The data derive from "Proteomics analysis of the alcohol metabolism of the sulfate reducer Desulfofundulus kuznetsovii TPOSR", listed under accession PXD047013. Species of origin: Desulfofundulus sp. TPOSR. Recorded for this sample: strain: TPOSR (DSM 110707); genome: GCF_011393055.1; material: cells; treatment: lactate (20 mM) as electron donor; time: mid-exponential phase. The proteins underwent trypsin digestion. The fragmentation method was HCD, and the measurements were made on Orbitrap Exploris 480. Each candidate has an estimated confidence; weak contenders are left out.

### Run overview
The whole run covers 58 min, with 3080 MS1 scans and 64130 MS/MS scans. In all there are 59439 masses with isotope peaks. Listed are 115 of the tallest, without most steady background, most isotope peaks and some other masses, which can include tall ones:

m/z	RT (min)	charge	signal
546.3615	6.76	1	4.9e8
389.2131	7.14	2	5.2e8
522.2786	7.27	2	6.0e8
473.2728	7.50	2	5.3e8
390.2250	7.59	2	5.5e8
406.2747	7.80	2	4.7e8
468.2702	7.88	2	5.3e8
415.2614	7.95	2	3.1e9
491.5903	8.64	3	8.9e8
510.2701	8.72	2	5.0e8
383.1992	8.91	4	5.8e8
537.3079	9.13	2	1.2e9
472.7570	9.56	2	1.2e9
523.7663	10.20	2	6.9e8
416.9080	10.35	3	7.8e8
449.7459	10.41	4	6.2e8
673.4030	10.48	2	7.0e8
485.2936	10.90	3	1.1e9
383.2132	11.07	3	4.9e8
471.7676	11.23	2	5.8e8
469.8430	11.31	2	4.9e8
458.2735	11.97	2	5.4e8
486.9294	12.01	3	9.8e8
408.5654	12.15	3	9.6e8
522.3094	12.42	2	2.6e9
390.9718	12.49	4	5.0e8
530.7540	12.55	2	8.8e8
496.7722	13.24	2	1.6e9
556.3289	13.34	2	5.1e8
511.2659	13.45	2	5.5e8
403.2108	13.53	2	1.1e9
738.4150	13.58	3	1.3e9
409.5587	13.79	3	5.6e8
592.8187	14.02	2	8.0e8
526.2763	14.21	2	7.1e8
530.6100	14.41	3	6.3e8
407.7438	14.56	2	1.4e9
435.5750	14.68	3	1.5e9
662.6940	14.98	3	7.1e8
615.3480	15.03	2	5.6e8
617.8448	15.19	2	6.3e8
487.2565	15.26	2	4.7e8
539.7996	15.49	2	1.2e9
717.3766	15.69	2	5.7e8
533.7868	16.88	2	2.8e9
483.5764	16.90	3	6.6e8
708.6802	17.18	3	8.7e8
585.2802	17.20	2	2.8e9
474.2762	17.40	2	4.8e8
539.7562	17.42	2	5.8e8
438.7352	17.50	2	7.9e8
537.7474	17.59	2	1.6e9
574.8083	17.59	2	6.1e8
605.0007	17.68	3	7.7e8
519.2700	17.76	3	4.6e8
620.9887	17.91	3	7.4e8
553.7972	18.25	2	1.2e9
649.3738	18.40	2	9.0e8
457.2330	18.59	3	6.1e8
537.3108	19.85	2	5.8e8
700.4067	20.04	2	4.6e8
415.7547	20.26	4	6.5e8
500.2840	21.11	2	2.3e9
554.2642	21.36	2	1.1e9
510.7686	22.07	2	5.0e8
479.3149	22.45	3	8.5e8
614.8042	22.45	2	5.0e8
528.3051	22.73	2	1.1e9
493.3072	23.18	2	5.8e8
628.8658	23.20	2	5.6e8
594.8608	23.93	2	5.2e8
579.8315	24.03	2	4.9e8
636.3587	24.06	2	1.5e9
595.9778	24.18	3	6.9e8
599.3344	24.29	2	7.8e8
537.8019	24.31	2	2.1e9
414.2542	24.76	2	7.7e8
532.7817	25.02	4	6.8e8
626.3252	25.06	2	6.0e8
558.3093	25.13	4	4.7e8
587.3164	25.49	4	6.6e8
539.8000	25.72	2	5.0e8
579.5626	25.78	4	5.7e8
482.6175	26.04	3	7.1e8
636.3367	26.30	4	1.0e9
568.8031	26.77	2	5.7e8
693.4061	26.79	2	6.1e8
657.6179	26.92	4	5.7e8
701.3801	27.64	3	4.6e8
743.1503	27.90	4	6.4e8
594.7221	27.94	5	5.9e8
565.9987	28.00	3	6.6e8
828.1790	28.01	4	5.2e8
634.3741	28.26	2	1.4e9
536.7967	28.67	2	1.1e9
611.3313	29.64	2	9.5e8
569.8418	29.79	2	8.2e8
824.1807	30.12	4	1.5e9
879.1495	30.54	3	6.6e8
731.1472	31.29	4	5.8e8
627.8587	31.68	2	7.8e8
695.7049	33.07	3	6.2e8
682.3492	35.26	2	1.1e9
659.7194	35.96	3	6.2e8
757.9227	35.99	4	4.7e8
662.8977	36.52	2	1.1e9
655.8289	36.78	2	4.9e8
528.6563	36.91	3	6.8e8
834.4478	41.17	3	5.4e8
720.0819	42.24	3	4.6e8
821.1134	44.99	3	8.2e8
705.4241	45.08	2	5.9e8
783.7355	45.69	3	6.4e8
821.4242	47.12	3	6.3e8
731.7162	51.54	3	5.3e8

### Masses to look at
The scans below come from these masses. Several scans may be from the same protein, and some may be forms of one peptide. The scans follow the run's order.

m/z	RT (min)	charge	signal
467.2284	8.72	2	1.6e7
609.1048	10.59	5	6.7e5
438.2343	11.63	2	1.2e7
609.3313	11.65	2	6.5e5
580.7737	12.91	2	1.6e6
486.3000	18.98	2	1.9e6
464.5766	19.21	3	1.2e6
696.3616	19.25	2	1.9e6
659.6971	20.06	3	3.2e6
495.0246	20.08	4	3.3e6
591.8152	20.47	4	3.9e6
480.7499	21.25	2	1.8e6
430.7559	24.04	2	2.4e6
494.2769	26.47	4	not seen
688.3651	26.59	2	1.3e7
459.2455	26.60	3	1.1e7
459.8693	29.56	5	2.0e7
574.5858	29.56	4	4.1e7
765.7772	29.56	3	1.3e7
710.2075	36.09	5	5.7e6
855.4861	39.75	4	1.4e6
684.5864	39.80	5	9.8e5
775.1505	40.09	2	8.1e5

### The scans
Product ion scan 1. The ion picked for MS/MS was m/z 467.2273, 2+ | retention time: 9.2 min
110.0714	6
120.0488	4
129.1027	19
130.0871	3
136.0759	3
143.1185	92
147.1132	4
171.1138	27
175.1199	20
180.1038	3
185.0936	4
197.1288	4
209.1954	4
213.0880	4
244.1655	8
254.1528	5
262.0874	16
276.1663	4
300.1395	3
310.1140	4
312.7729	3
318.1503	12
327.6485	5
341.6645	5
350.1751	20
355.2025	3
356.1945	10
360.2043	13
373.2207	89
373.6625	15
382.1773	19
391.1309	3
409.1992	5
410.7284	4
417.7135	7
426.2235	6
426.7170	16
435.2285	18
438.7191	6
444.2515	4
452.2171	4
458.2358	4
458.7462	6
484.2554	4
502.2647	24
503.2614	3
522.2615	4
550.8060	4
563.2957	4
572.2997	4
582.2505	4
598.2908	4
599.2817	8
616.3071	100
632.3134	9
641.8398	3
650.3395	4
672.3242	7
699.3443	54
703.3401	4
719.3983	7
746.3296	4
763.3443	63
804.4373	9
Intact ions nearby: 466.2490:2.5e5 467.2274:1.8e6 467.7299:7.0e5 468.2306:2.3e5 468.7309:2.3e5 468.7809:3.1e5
Marked peaks: y1 +R at 175.1199, y2 +T at 276.1663, y3 +P at 373.2207, y4 +E at 502.2647, y5 +N at 616.3071, y6 +M(+15.99) at 763.3443, y6²⁺ at 382.1773, y7²⁺ +L at 438.7191, b2 +GL at 171.1138, b3 +M(+15.99) at 318.1503, y3-NH3 at 356.1945, y4-H2O at 484.2554, y5-H2O at 598.2908, y5-NH3 at 599.2817, y6-CH4SO at 699.3443, y6-CH4SO²⁺ at 350.1751, y6-NH3²⁺ at 373.6625, b3-CH4SO at 254.1528, b3-H2O at 300.1395, a2 at 143.1185, precursor-CH4SO²⁺ at 435.2285, internal M(+15.99)N at 262.0874, internal M(+15.99)NE at 391.1309
Best match: GLM(+15.99)NEPTR - 0.99
From: CxxC-x17-CxxC domain-containing protein (SAMN02745219_00376, A0A1M6BB84, Desulfofundulus thermosubterraneus)

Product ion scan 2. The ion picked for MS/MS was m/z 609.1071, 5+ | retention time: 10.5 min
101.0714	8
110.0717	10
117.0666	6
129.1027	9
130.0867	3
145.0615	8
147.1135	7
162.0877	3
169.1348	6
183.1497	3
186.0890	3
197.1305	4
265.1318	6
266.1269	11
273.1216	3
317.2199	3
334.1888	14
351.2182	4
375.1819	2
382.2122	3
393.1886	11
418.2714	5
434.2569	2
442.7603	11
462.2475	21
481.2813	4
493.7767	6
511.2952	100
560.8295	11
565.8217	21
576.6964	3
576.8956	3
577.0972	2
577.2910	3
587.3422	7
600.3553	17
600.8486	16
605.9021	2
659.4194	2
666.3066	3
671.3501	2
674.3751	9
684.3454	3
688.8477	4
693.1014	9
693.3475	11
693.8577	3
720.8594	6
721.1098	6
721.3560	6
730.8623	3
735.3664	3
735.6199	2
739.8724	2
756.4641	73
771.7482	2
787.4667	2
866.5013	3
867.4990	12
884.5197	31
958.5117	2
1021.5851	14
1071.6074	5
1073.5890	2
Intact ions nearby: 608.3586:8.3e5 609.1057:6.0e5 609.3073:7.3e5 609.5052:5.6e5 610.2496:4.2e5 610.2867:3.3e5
Marked peaks: y1 +K at 147.1135, y5 at 587.3422, y6 +S at 674.3751, y7 +I at 787.4667, y8 +P at 884.5197, y8²⁺ at 442.7603, y11²⁺ +KST at 600.8486, b2 +SG at 145.0615, b3 +Q at 273.1216, y1-H2O at 129.1027, y1-NH3 at 130.0867, y8-H2O at 866.5013, a2 at 117.0666, imm(Q) at 101.0714, imm(H) at 110.0717
Best match: SGQSNQEHTDGKAGSKNDKSTPISPETLK - 0.90
From: Uncharacterized protein (SAMN02745219_03440, A0A1M6MHQ3, Desulfofundulus thermosubterraneus)

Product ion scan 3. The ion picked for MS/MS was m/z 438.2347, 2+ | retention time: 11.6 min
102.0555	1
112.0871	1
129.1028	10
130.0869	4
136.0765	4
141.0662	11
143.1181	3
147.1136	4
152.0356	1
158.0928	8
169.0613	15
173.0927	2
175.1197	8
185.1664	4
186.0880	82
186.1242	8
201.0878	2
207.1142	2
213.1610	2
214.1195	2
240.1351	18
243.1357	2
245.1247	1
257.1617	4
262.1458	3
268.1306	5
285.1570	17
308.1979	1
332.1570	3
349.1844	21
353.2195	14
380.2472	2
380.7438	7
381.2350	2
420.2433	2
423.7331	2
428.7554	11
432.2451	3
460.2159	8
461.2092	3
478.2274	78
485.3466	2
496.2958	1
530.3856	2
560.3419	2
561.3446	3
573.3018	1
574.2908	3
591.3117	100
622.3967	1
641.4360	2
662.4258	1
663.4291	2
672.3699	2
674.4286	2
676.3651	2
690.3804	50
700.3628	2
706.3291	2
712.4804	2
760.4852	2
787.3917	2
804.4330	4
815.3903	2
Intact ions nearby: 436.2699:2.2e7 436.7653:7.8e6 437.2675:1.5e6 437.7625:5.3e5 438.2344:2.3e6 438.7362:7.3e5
Marked peaks: y1 +R at 175.1197, y3 +SS at 349.1844, y4 +E at 478.2274, y5 +L at 591.3117, y6 +V at 690.3804, b2 +AN at 186.0880, b3 +V at 285.1570, y2-NH3 at 245.1247, y3-NH3 at 332.1570, y4-H2O at 460.2159, y5-H2O at 573.3018, y5-NH3 at 574.2908, y6-H2O at 672.3699, y7-NH3 at 787.3917, b2-NH3 at 169.0613, b3-NH3 at 268.1306, a2 at 158.0928, a3 at 257.1617, internal VL-CO at 185.1664, internal NV-CO at 186.1242, internal VL at 213.1610, internal NV at 214.1195, internal LE at 243.1357, imm(E) at 102.0555, imm(R-NH3) at 112.0871
Best match: ANVLESSR - 0.99
From: 3-isopropylmalate dehydrogenase (leuB, A0A1M6E4N2, Desulfofundulus thermosubterraneus)

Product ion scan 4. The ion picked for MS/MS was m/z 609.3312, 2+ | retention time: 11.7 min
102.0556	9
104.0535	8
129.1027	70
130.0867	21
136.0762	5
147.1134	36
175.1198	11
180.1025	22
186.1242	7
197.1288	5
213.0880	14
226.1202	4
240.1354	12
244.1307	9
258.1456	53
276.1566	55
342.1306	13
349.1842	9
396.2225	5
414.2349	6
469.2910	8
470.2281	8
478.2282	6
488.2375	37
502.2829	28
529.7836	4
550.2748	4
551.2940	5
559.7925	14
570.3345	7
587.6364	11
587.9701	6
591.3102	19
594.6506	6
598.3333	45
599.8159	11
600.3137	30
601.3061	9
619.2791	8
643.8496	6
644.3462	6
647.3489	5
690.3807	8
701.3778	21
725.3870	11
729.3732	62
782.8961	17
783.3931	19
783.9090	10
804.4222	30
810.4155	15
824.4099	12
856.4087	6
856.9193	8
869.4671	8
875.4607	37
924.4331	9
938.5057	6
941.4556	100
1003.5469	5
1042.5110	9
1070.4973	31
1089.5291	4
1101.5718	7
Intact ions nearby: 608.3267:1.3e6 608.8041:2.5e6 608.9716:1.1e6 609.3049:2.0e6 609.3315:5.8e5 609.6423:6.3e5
Relative to scan 3, this peptide measures about 342.19 Da heavier. The peaks in common include that scan's y1, y3, y4, y5 and y6.
Marked peaks: y1 +R at 175.1198, y3 +SS at 349.1842, y4 +E at 478.2282, y5 +L at 591.3102, y6 +V at 690.3807, y7 +N at 804.4222, y8 +A at 875.4607, y9 +K at 1003.5469, y9²⁺ at 502.2829, y10²⁺ +D at 559.7925, b4 at 414.2349, b8 at 869.4671, b4-H2O at 396.2225, b9-H2O at 938.5057, imm(E) at 102.0556
Best match: VDKANVLESSR - 0.99
From: 3-isopropylmalate dehydrogenase (leuB, A0A1M6E4N2, Desulfofundulus thermosubterraneus)

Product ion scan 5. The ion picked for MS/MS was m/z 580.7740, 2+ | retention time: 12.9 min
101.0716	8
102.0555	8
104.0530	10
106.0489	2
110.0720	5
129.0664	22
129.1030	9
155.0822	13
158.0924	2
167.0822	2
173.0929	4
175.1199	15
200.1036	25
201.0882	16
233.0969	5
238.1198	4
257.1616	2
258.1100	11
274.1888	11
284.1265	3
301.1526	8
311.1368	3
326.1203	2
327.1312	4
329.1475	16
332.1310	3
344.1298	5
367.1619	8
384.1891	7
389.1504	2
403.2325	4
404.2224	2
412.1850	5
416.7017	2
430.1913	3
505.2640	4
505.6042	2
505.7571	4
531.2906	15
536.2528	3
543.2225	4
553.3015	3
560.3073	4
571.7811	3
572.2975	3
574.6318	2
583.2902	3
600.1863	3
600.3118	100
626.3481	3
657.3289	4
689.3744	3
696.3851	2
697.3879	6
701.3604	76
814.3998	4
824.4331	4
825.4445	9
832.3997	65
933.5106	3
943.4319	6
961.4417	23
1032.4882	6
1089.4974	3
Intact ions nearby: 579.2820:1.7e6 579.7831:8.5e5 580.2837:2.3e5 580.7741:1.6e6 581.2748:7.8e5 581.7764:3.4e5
Marked peaks: nothing assigned
Best match: unassigned

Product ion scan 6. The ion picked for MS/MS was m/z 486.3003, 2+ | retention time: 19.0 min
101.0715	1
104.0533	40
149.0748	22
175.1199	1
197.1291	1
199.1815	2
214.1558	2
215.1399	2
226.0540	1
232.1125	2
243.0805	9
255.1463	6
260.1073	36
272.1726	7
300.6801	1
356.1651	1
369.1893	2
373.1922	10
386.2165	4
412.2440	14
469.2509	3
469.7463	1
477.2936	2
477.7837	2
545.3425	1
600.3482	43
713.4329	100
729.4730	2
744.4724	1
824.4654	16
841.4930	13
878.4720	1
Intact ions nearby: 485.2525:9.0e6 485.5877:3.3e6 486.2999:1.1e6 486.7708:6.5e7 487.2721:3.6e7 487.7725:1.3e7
Marked peaks: y1 +R at 175.1199, y4 +EKL at 545.3425, y6 +AL at 729.4730, a2 at 215.1399, precursor-H2O²⁺ at 477.2936, precursor-NH3²⁺ at 477.7837
Best match: EIALEKLR - 0.40; else something else - 0.60
From: Pyruvate formate lyase activating enzyme (SAMN02745219_01823, A0A1M6GT87, Desulfofundulus thermosubterraneus), if the peptide is right
Looks chimeric with: MQLITNPR, 2+, precursor 486.77. Ions: b2 at 260.1073, y2 at 272.1726, b3 at 373.1922, y3 at 386.2165, y5 at 600.3482, y6 at 713.4329, y7 at 841.4930

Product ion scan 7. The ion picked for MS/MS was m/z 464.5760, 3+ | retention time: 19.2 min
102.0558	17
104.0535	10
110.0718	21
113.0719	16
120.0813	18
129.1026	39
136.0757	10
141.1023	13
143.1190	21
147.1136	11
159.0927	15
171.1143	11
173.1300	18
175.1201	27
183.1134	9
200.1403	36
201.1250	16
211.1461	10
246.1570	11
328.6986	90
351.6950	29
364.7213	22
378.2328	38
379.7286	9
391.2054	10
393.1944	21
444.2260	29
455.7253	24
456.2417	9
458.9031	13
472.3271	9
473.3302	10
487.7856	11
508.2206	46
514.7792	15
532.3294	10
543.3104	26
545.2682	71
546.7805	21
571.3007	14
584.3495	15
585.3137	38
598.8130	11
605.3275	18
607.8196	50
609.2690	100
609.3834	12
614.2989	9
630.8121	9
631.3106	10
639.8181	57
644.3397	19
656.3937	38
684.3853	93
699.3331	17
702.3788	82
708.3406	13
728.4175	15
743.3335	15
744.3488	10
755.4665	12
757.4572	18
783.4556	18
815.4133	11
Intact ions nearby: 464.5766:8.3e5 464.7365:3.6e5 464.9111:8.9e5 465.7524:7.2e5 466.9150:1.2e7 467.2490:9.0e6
Marked peaks: y1 +R at 175.1201, y2 +A at 246.1570, y3 +M(+15.99) at 393.1944, y4 +D at 508.2206, y5 +T at 609.2690, y6 +V at 708.3406, y9²⁺ +REV at 546.7805, y10²⁺ +W at 639.8181, b4 at 585.3137, b5 +V at 684.3853, b6 +V at 783.4556, y5-CH4SO at 545.2682, y6-CH4SO at 644.3397, y9-CH4SO²⁺ at 514.7792, y10-CH4SO²⁺ at 607.8196, y10-H2O²⁺ at 630.8121, y10-NH3²⁺ at 631.3106, a5 at 656.3937, precursor-NH3³⁺ at 458.9031, internal WREV at 571.3007, imm(E) at 102.0558, imm(M) at 104.0535, imm(W) at 159.0927
Best match: LWREVVTDM(+15.99)AR - 0.99
From: 3-isopropylmalate dehydrogenase (leuB, A0A1M6E4N2, Desulfofundulus thermosubterraneus)

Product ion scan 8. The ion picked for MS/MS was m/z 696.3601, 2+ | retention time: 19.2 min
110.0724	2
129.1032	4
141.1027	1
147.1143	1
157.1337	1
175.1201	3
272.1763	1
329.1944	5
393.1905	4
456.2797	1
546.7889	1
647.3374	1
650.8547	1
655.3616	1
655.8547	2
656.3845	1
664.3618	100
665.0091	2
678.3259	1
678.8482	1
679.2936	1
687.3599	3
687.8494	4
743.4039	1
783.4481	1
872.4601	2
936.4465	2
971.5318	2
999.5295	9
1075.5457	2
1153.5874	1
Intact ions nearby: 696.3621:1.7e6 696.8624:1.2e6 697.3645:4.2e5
The same neutral mass as scan 7, in a different charge state and at about the same time. Recurring here: that scan's b6, y1 and y3.
Marked peaks: y1 +R at 175.1201, y3 +M(+15.99)A at 393.1905, y8 at 936.4465, b3 +LWR at 456.2797, b6 +EVV at 783.4481, b8 +TD at 999.5295, y3-CH4SO at 329.1944, y7-CH4SO at 743.4039, a2 at 272.1763, a8 at 971.5318, precursor-CH4SO²⁺ at 664.3618, precursor-H2O²⁺ at 687.3599, precursor-NH3²⁺ at 687.8494
Best match: LWREVVTDM(+15.99)AR - 0.90
From: 3-isopropylmalate dehydrogenase (leuB, A0A1M6E4N2, Desulfofundulus thermosubterraneus)

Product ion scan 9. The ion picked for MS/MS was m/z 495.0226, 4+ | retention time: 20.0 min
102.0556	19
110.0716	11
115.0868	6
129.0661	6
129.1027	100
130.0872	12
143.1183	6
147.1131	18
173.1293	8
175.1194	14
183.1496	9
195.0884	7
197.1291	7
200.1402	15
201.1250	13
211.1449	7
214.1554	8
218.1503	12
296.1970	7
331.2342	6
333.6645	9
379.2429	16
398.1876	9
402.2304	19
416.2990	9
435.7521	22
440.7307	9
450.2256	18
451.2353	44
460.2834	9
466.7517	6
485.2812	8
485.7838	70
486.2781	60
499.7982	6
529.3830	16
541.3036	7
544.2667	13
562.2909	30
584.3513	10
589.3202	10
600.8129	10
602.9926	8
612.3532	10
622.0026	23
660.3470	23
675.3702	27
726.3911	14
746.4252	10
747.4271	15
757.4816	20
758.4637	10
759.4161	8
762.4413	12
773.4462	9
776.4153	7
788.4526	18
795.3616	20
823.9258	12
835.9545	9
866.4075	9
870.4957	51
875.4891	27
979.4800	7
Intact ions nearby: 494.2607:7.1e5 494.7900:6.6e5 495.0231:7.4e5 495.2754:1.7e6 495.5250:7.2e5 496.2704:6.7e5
Marked peaks: y1 +K at 147.1131, y2 +A at 218.1503, y3 +L at 331.2342, y4 +E at 460.2834, y5 +E at 589.3202, y7 +LA at 773.4462, y8 +P at 870.4957, y8²⁺ at 435.7521, y9²⁺ +K at 499.7982, y16³⁺ at 602.9926, y17³⁺ +G at 622.0026, y17⁴⁺ at 466.7517, b6²⁺ at 333.6645, b7 +E at 795.3616, b7²⁺ at 398.1876, b9 +IA at 979.4800, b15²⁺ at 823.9258, y1-H2O at 129.1027, y1-NH3 at 130.0872, y2-H2O at 200.1402, y2-NH3 at 201.1250, a2 at 143.1183, imm(E) at 102.0556, imm(H) at 110.0716
Best match: LGHKDDEIAKPLAEELAK - 0.99
From: Prenylated flavin chaperone LpdD-like domain-containing protein (SAMN02745219_02513, A0A1M6J5A0, Desulfofundulus thermosubterraneus)

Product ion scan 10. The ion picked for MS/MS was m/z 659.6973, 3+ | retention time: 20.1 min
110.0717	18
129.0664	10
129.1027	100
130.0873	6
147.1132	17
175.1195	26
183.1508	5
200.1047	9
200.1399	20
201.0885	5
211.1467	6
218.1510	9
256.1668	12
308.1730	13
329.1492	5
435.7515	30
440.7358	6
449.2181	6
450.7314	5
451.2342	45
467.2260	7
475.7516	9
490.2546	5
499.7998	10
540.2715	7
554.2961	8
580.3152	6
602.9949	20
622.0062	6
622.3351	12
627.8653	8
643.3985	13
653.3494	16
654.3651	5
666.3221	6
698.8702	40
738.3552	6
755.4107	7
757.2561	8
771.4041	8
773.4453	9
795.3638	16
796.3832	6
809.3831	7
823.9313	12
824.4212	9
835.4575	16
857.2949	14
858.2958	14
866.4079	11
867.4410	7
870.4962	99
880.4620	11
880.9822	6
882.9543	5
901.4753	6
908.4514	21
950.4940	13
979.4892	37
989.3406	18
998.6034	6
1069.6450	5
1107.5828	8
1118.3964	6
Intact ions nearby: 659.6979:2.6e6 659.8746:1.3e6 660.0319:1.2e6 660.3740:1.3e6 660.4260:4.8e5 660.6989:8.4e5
Same neutral mass as scan 9, in a different charge state and at about the same time. Recurring here: scan 9's b15²⁺, y1, y2, y7, y8, y8²⁺, y9²⁺ and y16³⁺.
Marked peaks: y1 +K at 147.1132, y2 +A at 218.1510, y7 at 773.4453, y8 +P at 870.4962, y8²⁺ at 435.7515, y9²⁺ +K at 499.7998, y14²⁺ at 771.4041, y15²⁺ +K at 835.4575, y16³⁺ +H at 602.9949, b3 +LGH at 308.1730, b6 +KDD at 666.3221, b7 +E at 795.3638, b8 +I at 908.4514, b9 +A at 979.4892, b10 +K at 1107.5828, b10²⁺ at 554.2961, b15²⁺ at 823.9313, b16²⁺ +L at 880.4620, y1-H2O at 129.1027, y1-NH3 at 130.0873, y2-H2O at 200.1399, internal PL-CO at 183.1508, internal AE at 201.0885, internal PL at 211.1467, internal PLAEE at 540.2715, internal PLAEEL at 653.3494, imm(H) at 110.0717
Best match: LGHKDDEIAKPLAEELAK - 0.99
From: Prenylated flavin chaperone LpdD-like domain-containing protein (SAMN02745219_02513, A0A1M6J5A0, Desulfofundulus thermosubterraneus)

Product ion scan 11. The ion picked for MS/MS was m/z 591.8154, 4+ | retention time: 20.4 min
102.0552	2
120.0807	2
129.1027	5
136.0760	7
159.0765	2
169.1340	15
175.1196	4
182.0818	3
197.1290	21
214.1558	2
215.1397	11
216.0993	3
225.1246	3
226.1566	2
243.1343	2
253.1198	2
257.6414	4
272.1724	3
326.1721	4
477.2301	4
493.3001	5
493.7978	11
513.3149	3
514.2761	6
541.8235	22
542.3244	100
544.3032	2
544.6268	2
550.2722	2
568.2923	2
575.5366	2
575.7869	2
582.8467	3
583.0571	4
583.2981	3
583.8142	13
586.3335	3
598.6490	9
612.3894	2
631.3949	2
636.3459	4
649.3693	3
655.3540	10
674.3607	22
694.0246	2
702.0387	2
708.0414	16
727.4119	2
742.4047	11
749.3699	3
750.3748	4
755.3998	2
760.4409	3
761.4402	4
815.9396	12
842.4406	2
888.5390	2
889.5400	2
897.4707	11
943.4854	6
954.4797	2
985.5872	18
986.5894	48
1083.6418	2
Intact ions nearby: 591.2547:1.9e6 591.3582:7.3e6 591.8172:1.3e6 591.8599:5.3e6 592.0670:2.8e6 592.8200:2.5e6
Marked peaks: y1 +R at 175.1196, y5 at 514.2761, y5²⁺ at 257.6414, y11²⁺ at 649.3693, y13²⁺ +GE at 742.4047, y14²⁺ +F at 815.9396, y15²⁺ +Y at 897.4707, y15³⁺ at 598.6490, y16³⁺ +L at 636.3459, y17³⁺ +G at 655.3540, y18³⁺ +G at 674.3607, y19³⁺ +T at 708.0414, b2 +EL at 243.1343, b2-H2O at 225.1246, b3-H2O at 326.1721, a1 at 102.0552, a2 at 215.1397, internal TGG at 216.0993, imm(F) at 120.0807, imm(Y) at 136.0760
Best match: ELTGGLYFGEKKREEIPGGQR - 0.99
From: 3-isopropylmalate dehydrogenase (leuB, A0A1M6E4N2, Desulfofundulus thermosubterraneus)
Looks chimeric with: VPPKEVLFPR, 2+, precursor 591.36. Ions: b2 at 197.1290, y2 at 272.1724, y5 at 631.3949, y6 at 760.4409, y7 at 888.5390, y8 at 985.5872

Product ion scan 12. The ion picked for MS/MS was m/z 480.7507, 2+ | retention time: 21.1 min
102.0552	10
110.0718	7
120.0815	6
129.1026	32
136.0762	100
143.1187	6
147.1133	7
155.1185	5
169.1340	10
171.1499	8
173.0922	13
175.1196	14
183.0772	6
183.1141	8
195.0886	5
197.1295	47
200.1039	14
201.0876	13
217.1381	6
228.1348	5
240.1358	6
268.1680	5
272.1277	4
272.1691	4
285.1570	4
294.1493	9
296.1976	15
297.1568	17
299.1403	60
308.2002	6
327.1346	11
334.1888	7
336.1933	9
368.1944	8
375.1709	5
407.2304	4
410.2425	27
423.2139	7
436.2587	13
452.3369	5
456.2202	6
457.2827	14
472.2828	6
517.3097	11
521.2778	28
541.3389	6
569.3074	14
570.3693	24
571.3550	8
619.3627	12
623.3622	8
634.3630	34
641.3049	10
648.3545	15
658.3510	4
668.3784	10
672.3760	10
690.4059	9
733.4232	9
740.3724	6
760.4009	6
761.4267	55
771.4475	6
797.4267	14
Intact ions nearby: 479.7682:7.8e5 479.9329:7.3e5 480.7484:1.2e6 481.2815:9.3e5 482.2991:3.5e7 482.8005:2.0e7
Marked peaks: y1 +K at 147.1133, y2 +M(+15.99) at 294.1493, y3 +L at 407.2304, y5 +GG at 521.2778, y6 +I at 634.3630, y7 +Y at 797.4267, b2 +YY at 327.1346, y1-H2O at 129.1026, y7-CH4SO at 733.4232, a2 at 299.1403, internal IGG at 228.1348, internal GGLM(+15.99) at 375.1709, imm(Y) at 136.0762
Best match: YYIGGLM(+15.99)K - 0.99
From: Glutamine synthetase (SAMN02745219_02634, A0A1M6JKH3, Desulfofundulus thermosubterraneus)

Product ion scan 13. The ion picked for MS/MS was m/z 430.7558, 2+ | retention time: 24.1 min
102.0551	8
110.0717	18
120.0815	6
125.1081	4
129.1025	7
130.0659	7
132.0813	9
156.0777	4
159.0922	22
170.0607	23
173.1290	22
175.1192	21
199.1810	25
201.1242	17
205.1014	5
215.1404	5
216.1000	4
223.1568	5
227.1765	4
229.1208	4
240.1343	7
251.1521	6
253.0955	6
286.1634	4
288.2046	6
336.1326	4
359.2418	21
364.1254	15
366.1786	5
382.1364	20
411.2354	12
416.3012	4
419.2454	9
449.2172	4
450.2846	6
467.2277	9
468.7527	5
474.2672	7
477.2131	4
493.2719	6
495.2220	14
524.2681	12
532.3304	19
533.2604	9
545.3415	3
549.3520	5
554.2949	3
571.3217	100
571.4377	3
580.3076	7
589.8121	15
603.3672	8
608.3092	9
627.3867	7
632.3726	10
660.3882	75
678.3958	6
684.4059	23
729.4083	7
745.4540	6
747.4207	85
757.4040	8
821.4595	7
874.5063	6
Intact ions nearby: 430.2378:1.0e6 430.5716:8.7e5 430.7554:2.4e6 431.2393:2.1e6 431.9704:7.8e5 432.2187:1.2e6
Marked peaks: y1 +R at 175.1192, y2 +L at 288.2046, y3 +M at 419.2454, y4 +L at 532.3304, y5 +A at 603.3672, y6 +G at 660.3882, y7 +S at 747.4207, b2 +LS at 201.1242, y7-H2O at 729.4083, b3-H2O at 240.1343, a2 at 173.1290, internal SGA at 216.1000
Best match: LSGALMLR - 0.99
From: 3-isopropylmalate dehydrogenase (leuB, A0A1M6E4N2, Desulfofundulus thermosubterraneus)

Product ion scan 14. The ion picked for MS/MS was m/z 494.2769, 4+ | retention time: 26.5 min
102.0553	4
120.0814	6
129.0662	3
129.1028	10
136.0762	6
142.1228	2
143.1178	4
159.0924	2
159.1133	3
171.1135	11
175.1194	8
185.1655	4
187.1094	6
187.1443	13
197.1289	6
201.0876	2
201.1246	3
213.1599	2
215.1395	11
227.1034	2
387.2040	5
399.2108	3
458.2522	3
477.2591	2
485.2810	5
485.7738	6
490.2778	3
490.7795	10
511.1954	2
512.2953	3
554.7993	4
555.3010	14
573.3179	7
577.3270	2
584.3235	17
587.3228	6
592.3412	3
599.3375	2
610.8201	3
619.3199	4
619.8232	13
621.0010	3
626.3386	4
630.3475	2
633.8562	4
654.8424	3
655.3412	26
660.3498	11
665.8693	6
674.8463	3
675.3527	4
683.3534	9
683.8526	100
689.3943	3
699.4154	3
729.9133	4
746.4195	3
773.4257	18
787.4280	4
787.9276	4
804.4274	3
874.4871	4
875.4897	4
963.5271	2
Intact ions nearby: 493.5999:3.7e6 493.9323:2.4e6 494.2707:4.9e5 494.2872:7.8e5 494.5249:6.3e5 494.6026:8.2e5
Marked peaks: y1 +R at 175.1194, y10²⁺ at 630.3475, y11²⁺ +A at 665.8693, y12²⁺ +K at 729.9133, y13²⁺ +D at 787.4280, y15³⁺ +SV at 587.3228, y16³⁺ +T at 621.0010, b2 +LT at 215.1395, b2-H2O at 197.1289, b10-H2O²⁺ at 512.2953, a2 at 187.1443, imm(E) at 102.0553, imm(W) at 159.0924, y13²⁺ 13C at 787.9276
Best match: LTSVDKANVLESSRLWR - 0.98
From: 3-isopropylmalate dehydrogenase (leuB, A0A1M6E4N2, Desulfofundulus thermosubterraneus)

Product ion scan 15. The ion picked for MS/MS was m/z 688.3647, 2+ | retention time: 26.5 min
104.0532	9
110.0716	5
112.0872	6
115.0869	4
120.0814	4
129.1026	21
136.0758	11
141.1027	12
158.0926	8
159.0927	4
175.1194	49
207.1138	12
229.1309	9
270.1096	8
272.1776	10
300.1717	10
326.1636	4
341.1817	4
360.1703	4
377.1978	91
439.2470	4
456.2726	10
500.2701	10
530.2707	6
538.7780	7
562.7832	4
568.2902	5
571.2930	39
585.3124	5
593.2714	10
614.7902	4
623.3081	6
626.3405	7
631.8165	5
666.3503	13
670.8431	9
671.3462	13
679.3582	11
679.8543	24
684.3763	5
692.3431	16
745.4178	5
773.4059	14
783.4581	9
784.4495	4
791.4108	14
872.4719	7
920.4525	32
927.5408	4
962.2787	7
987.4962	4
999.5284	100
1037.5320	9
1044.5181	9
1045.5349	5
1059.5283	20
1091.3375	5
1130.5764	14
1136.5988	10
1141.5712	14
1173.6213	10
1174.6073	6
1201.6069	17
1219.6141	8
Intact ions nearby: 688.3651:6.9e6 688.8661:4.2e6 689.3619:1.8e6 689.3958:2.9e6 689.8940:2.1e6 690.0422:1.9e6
Relative to scan 8, the neutral mass is about 15.99 Da lighter. Shared peaks include that scan's b3, b6, b8 and y1. Moved by the same mass: that scan's y3 to 377.1978, y8 to 920.4525.
Marked peaks: y1 +R at 175.1194, y3 +MA at 377.1978, y5 +TD at 593.2714, y6 +V at 692.3431, y7 +V at 791.4108, y8 +E at 920.4525, y9²⁺ +R at 538.7780, y10²⁺ +W at 631.8165, b2 +LW at 300.1717, b3 +R at 456.2726, b4 +E at 585.3124, b5 +V at 684.3763, b6 +V at 783.4581, b8 +TD at 999.5284, b8²⁺ at 500.2701, b9 +M at 1130.5764, b10 +A at 1201.6069, y1-NH3 at 158.0926, y2-NH3 at 229.1309, y3-NH3 at 360.1703, y7-H2O at 773.4059, y9-NH3 at 1059.5283, y9-NH3²⁺ at 530.2707, y10-NH3²⁺ at 623.3081, b3-NH3 at 439.2470, b4-NH3 at 568.2902, a2 at 272.1776, precursor-H2O²⁺ at 679.3582, precursor-NH3²⁺ at 679.8543, imm(M) at 104.0532, imm(R-NH3) at 112.0872, imm(W) at 159.0927
Best match: LWREVVTDMAR - 0.99
From: 3-isopropylmalate dehydrogenase (leuB, A0A1M6E4N2, Desulfofundulus thermosubterraneus)

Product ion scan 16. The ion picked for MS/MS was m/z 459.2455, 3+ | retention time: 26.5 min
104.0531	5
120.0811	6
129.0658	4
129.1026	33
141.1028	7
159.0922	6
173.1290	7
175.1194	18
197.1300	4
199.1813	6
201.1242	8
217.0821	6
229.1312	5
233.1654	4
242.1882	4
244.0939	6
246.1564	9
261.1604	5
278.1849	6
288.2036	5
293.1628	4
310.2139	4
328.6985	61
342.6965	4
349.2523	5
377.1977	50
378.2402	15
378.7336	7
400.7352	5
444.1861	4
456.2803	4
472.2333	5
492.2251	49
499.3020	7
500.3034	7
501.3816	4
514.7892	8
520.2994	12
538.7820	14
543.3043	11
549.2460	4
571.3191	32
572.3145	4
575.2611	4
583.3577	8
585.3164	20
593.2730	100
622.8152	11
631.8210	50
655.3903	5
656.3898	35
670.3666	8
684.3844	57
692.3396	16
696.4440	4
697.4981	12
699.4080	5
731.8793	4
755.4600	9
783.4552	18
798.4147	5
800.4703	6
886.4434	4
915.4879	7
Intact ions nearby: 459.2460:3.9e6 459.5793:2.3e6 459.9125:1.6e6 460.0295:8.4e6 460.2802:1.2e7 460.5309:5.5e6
The same neutral mass as scan 15, at another charge and at about the same time. The peaks in common include scan 15's b5, b6, y1, y3, y5, y6, y9²⁺ and y10²⁺.
Marked peaks: y1 +R at 175.1194, y2 +A at 246.1564, y3 +M at 377.1977, y4 +D at 492.2251, y5 +T at 593.2730, y6 +V at 692.3396, y9²⁺ +REV at 538.7820, y10²⁺ +W at 631.8210, b4 at 585.3164, b4²⁺ at 293.1628, b5 +V at 684.3844, b5²⁺ at 342.6965, b6 +V at 783.4552, y2-NH3 at 229.1312, y5-H2O at 575.2611, y10-H2O²⁺ at 622.8152, a5 at 656.3898, a6 at 755.4600, internal VT-CO at 173.1290, internal VT at 201.1242, internal TD at 217.0821, internal WRE at 472.2333, imm(M) at 104.0531, imm(W) at 159.0922
Best match: LWREVVTDMAR - 0.99
From: 3-isopropylmalate dehydrogenase (leuB, A0A1M6E4N2, Desulfofundulus thermosubterraneus)

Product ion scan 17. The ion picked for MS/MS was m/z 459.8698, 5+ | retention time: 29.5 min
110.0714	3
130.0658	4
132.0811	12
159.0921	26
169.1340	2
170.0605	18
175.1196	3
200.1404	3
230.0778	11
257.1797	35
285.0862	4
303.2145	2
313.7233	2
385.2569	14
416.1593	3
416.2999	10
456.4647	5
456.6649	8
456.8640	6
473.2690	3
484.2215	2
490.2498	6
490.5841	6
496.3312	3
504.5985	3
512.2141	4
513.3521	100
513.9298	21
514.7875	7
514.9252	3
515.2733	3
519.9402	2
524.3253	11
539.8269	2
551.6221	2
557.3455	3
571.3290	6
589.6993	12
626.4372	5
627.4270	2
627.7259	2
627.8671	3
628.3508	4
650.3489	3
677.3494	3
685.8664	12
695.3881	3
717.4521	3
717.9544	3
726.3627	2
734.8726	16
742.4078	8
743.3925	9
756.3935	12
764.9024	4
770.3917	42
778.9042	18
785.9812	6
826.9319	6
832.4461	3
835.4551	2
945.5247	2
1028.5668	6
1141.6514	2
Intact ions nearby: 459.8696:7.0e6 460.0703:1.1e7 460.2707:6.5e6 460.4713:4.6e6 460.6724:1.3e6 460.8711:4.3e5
Marked peaks: y2 +RK at 303.2145, y3 +L at 416.2999, y4 +P at 513.3521, y4²⁺ at 257.1797, y5 +L at 626.4372, y5²⁺ at 313.7233, y13²⁺ at 717.4521, y14²⁺ +H at 785.9812, y14³⁺ at 524.3253, y15³⁺ +V at 557.3455, y16³⁺ +P at 589.6993, b3 +WDN at 416.1593, b13²⁺ at 743.3925, b14²⁺ +A at 778.9042, b15²⁺ +L at 835.4551, y3-NH3²⁺ at 200.1404, y4-NH3 at 496.3312, b4-NH3 at 512.2141, b13-NH3²⁺ at 734.8726, b14-NH3²⁺ at 770.3917, b15-NH3²⁺ at 826.9319, precursor-NH3⁵⁺ at 456.4647, internal DN at 230.0778, imm(H) at 110.0714, imm(W) at 159.0921, precursor-NH3⁵⁺ 13C at 456.6649, precursor-NH3⁵⁺ 13C2 at 456.8640, y13²⁺ 13C at 717.9544
Best match: WDNLPVHLRPEAGALLPLRK - 0.99
From: 3-isopropylmalate dehydrogenase (leuB, A0A1M6E4N2, Desulfofundulus thermosubterraneus)

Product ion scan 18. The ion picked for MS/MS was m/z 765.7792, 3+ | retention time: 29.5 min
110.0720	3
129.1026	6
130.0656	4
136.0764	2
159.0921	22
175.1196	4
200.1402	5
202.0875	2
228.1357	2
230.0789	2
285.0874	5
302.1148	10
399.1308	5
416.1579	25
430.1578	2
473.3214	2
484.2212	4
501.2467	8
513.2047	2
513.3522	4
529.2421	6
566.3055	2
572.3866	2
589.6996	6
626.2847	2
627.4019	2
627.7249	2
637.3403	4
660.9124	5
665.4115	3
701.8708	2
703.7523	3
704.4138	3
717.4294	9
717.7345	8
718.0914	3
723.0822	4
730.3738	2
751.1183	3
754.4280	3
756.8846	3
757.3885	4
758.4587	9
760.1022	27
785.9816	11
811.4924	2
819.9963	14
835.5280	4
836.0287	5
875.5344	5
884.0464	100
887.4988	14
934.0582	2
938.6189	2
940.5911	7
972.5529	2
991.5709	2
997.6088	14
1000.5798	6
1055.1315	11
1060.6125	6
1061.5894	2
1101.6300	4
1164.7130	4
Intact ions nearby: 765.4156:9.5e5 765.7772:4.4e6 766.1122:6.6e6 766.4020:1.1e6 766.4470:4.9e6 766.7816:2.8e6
Same neutral mass as scan 17, at another charge and at about the same time. Recurring here: that scan's b3, y4 and y14²⁺.
Marked peaks: y4 at 513.3522, y9 at 938.6189, y11 +PE at 1164.7130, y12²⁺ +R at 660.9124, y14²⁺ +HL at 785.9816, y16²⁺ +PV at 884.0464, y17²⁺ +L at 940.5911, y18²⁺ +N at 997.6088, y18³⁺ at 665.4115, y19²⁺ +D at 1055.1315, y19³⁺ at 703.7523, b2 +WD at 302.1148, b3 +N at 416.1579, b4 +L at 529.2421, b9²⁺ at 566.3055, y1-H2O at 129.1026, y3-NH3²⁺ at 200.1402, y16-NH3²⁺ at 875.5344, b3-NH3 at 399.1308, a4 at 501.2467, precursor-NH3³⁺ at 760.1022, internal NL at 228.1357, internal DN at 230.0789, imm(H) at 110.0720, imm(W) at 159.0921
Best match: WDNLPVHLRPEAGALLPLRK - 0.99
From: 3-isopropylmalate dehydrogenase (leuB, A0A1M6E4N2, Desulfofundulus thermosubterraneus)

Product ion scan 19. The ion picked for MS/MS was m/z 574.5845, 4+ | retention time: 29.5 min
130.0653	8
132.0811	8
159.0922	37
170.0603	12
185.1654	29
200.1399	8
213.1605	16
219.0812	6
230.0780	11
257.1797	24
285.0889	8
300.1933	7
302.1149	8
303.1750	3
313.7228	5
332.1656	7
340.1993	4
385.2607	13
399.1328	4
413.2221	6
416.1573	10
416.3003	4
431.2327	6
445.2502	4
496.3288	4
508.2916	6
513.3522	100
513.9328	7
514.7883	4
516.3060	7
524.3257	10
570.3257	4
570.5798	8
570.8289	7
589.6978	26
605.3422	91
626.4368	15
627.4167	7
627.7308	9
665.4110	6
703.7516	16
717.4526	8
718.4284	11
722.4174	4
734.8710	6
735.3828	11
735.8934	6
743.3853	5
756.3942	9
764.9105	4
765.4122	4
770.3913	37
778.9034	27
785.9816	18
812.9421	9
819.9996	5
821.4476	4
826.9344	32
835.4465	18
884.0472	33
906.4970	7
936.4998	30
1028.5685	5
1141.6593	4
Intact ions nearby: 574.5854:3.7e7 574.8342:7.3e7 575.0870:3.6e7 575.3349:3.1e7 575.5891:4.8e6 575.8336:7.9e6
The same neutral mass as scan 17, at another charge and at about the same time. The peaks in common include that scan's y4, y4²⁺, y5, y5²⁺, y13²⁺, y14²⁺, y14³⁺ and y16³⁺.
Marked peaks: y3 +LRK at 416.3003, y4 +P at 513.3522, y4²⁺ at 257.1797, y5 +L at 626.4368, y5²⁺ at 313.7228, y13²⁺ at 717.4526, y14²⁺ +H at 785.9816, y14³⁺ at 524.3257, y16²⁺ +PV at 884.0472, y16³⁺ at 589.6978, y18³⁺ +NL at 665.4110, y19³⁺ +D at 703.7516, b2 +WD at 302.1149, b3 +N at 416.1573, b13²⁺ at 743.3853, b14²⁺ +A at 778.9034, b15²⁺ +L at 835.4465, y3-NH3²⁺ at 200.1399, y4-NH3 at 496.3288, b3-NH3 at 399.1328, b13-NH3²⁺ at 734.8710, b14-NH3²⁺ at 770.3913, b15-NH3²⁺ at 826.9344, precursor-NH3⁴⁺ at 570.3257, internal DN at 230.0780, imm(W) at 159.0922, precursor-NH3⁴⁺ 13C at 570.5798, precursor-NH3⁴⁺ 13C2 at 570.8289
Best match: WDNLPVHLRPEAGALLPLRK - 0.99
From: 3-isopropylmalate dehydrogenase (leuB, A0A1M6E4N2, Desulfofundulus thermosubterraneus)

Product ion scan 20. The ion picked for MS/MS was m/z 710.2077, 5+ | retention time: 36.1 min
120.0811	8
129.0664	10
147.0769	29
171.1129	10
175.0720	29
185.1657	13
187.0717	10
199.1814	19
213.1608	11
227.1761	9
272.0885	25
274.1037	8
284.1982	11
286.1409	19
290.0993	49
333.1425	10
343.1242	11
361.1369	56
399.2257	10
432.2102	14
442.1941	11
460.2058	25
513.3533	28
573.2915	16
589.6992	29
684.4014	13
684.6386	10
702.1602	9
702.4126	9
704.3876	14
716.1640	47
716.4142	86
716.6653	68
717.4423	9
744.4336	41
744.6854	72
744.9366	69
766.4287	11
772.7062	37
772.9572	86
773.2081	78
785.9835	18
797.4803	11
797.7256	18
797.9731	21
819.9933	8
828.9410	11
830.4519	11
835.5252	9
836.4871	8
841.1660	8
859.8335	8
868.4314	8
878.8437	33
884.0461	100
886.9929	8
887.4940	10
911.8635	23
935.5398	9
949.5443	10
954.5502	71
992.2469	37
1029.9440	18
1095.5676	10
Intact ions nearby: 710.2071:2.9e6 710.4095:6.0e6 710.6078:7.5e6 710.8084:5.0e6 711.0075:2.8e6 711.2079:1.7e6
Compared with scan 18, the neutral mass is about 1251.69 Da heavier. The peaks in common include that scan's y4, y14²⁺ and y16²⁺.
Marked peaks: y4 at 513.3533, y14²⁺ at 785.9835, y15²⁺ +V at 835.5252, y16²⁺ +P at 884.0461, y16³⁺ at 589.6992, y23³⁺ at 859.8335, y24³⁺ +G at 878.8437, y25³⁺ +V at 911.8635, y26³⁺ +A at 935.5398, y27³⁺ +G at 954.5502, y28³⁺ +L at 992.2469, y29³⁺ +L at 1029.9440, b2 +SS at 175.0720, b3 +D at 290.0993, b4 +A at 361.1369, b5 +V at 460.2058, b6 +L at 573.2915, b3-H2O at 272.0885, b4-H2O at 343.1242, b5-H2O at 442.1941, a2 at 147.0769, a4 at 333.1425, a5 at 432.2102, internal GA at 129.0664, internal AV at 171.1129, internal VL-CO at 185.1657, internal DA at 187.0717, internal LL-CO at 199.1814, internal VL at 213.1608, internal LL at 227.1761, internal SDA at 274.1037, internal AVL at 284.1982, internal DAV at 286.1409, internal DAVL at 399.2257
Best match: SSDAVLLGAVGGPKWDNLPVHLRPEAGALLPLRK - 0.90
From: 3-isopropylmalate dehydrogenase (leuB, A0A1M6E4N2, Desulfofundulus thermosubterraneus)

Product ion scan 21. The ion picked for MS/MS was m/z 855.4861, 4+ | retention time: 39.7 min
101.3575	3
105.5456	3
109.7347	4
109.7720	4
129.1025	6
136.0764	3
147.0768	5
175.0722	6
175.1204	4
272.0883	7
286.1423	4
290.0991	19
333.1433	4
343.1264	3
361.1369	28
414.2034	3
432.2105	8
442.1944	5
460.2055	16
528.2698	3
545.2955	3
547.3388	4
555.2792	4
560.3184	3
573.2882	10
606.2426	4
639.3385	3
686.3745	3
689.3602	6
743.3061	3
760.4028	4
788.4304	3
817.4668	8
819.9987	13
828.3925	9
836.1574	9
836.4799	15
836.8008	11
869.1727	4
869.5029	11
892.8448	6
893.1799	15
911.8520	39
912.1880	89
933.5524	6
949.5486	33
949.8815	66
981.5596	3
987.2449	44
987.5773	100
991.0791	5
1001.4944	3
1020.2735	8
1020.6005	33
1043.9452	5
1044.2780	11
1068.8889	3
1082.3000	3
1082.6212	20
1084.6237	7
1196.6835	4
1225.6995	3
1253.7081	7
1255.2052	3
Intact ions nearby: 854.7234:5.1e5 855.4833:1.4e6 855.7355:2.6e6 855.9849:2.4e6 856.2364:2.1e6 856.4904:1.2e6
Compared with scan 20, this peptide measures about 128.09 Da lighter. The peaks in common include that scan's b2, b3, b4, b5 and b6. Shifted by that mass, divided by the ion's charge: scan 20's y16²⁺ to 819.9987 (y15²⁺ here), y25³⁺ to 869.1727 (y24³⁺ here), y26³⁺ to 892.8448 (y25³⁺ here), y27³⁺ to 911.8520 (y26³⁺ here), y28³⁺ to 949.5486 (y27³⁺ here).
Marked peaks: y1 +R at 175.1204, y15²⁺ at 819.9987, y17²⁺ +NL at 933.5524, y18²⁺ +D at 991.0791, y21²⁺ +PKW at 1196.6835, y23²⁺ +GG at 1253.7081, y24³⁺ +V at 869.1727, y25³⁺ +A at 892.8448, y26³⁺ +G at 911.8520, y27³⁺ +L at 949.5486, y28³⁺ +L at 987.2449, y29³⁺ +V at 1020.2735, y30³⁺ +A at 1043.9452, y31³⁺ +D at 1082.3000, b2 +SS at 175.0722, b3 +D at 290.0991, b4 +A at 361.1369, b5 +V at 460.2055, b6 +L at 573.2882, b7 +L at 686.3745, b3-H2O at 272.0883, b4-H2O at 343.1264, b5-H2O at 442.1944, b6-H2O at 555.2792, a2 at 147.0768, a4 at 333.1433, a5 at 432.2105, a6 at 545.2955, internal DAV at 286.1423, y24³⁺ 13C at 869.5029, y25³⁺ 13C at 893.1799, y26³⁺ 13C at 912.1880, y27³⁺ 13C at 949.8815, y28³⁺ 13C at 987.5773, y30³⁺ 13C at 1044.2780
Best match: SSDAVLLGAVGGPKWDNLPVHLRPEAGALLPLR - 0.90
From: 3-isopropylmalate dehydrogenase (leuB, A0A1M6E4N2, Desulfofundulus thermosubterraneus)

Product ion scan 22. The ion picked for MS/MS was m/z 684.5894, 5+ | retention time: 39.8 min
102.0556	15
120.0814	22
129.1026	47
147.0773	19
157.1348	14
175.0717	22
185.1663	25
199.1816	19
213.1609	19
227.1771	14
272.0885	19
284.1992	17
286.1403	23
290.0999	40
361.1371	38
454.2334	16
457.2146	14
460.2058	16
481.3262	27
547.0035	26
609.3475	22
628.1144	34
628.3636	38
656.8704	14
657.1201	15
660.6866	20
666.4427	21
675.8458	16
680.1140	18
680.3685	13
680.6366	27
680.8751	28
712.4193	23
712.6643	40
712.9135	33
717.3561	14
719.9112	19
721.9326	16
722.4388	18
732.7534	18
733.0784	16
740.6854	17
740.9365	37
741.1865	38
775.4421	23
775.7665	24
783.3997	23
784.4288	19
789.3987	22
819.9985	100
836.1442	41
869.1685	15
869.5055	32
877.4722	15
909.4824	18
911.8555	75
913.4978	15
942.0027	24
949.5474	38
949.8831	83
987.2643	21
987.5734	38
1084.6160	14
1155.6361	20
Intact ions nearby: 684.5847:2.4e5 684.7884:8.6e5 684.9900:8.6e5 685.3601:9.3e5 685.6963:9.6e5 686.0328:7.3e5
The same neutral mass as scan 21, in a different charge state and at about the same time. Shared peaks include scan 21's b2, b3, b4, b5, y15²⁺, y24³⁺, y26³⁺ and y27³⁺.
Marked peaks: y13²⁺ at 721.9326, y15²⁺ +PV at 819.9985, y15³⁺ at 547.0035, y23³⁺ at 836.1442, y24³⁺ +V at 869.1685, y26³⁺ +GA at 911.8555, y27³⁺ +L at 949.5474, b2 +SS at 175.0717, b3 +D at 290.0999, b4 +A at 361.1371, b5 +V at 460.2058, b10 at 913.4978, b3-H2O at 272.0885, a2 at 147.0773, internal AVL at 284.1992, internal DAV at 286.1403, imm(E) at 102.0556, y13²⁺ 13C at 722.4388, y24³⁺ 13C at 869.5055, y27³⁺ 13C at 949.8831
Best match: SSDAVLLGAVGGPKWDNLPVHLRPEAGALLPLR - 0.90
From: 3-isopropylmalate dehydrogenase (leuB, A0A1M6E4N2, Desulfofundulus thermosubterraneus)

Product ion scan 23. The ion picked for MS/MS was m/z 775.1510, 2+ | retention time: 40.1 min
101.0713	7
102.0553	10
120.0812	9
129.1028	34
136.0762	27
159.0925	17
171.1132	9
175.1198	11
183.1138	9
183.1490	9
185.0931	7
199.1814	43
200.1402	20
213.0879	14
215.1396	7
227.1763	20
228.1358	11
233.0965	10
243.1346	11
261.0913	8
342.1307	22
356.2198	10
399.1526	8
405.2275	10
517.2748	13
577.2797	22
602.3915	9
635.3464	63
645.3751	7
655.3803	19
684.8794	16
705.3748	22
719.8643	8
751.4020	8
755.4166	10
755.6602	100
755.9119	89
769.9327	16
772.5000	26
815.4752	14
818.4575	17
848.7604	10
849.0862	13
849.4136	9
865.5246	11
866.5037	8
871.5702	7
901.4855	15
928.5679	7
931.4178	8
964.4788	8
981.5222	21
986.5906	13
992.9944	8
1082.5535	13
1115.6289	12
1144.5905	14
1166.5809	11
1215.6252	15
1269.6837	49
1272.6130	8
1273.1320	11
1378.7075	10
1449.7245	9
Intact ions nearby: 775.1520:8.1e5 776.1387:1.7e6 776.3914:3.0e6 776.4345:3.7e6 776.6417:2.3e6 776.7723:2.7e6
Marked peaks: nothing assigned
Best match: not identified

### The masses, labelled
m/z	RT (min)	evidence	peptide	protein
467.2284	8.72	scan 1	GLM(+15.99)NEPTR	CxxC-x17-CxxC domain-containing protein (A0A1M6BB84)
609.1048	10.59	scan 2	SGQSNQEHTDGKAGSKNDKSTPISPETLK	Uncharacterized protein (A0A1M6MHQ3)
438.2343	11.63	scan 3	ANVLESSR	leuB
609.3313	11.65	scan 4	VDKANVLESSR	leuB
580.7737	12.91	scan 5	unassigned	-
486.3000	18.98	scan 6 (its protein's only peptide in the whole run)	EIALEKLR (only a guess)	Pyruvate formate lyase activating enzyme (A0A1M6GT87), if the peptide is right (rests on one peptide)
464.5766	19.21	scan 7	LWREVVTDM(+15.99)AR	leuB
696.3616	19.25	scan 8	LWREVVTDM(+15.99)AR	leuB
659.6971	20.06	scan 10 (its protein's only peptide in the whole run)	LGHKDDEIAKPLAEELAK	Prenylated flavin chaperone LpdD-like domain-containing protein (A0A1M6J5A0) (rests on one peptide)
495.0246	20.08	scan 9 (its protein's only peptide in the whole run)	LGHKDDEIAKPLAEELAK	Prenylated flavin chaperone LpdD-like domain-containing protein (A0A1M6J5A0) (rests on one peptide)
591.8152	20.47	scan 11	ELTGGLYFGEKKREEIPGGQR	leuB
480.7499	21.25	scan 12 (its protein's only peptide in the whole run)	YYIGGLM(+15.99)K	Glutamine synthetase (A0A1M6JKH3) (rests on one peptide)
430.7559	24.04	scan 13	LSGALMLR	leuB
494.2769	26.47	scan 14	LTSVDKANVLESSRLWR	leuB
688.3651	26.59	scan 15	LWREVVTDMAR	leuB
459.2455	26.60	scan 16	LWREVVTDMAR	leuB
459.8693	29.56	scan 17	WDNLPVHLRPEAGALLPLRK	leuB
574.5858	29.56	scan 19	WDNLPVHLRPEAGALLPLRK	leuB
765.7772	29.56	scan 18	WDNLPVHLRPEAGALLPLRK	leuB
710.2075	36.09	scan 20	SSDAVLLGAVGGPKWDNLPVHLRPEAGALLPLRK	leuB
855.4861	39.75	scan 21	SSDAVLLGAVGGPKWDNLPVHLRPEAGALLPLR	leuB
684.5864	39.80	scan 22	SSDAVLLGAVGGPKWDNLPVHLRPEAGALLPLR	leuB
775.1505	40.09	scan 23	unassigned	-

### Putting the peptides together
- Scans 3, 4, 7, 8, 11, 13, 14, 15, 16, 17, 18, 19, 20, 21 and 22: 9 peptides of 3-isopropylmalate dehydrogenase (leuB, A0A1M6E4N2, Desulfofundulus thermosubterraneus). These scans cover residues 65-98, 136-156, 186-210 and 298-305 of its 361 residues.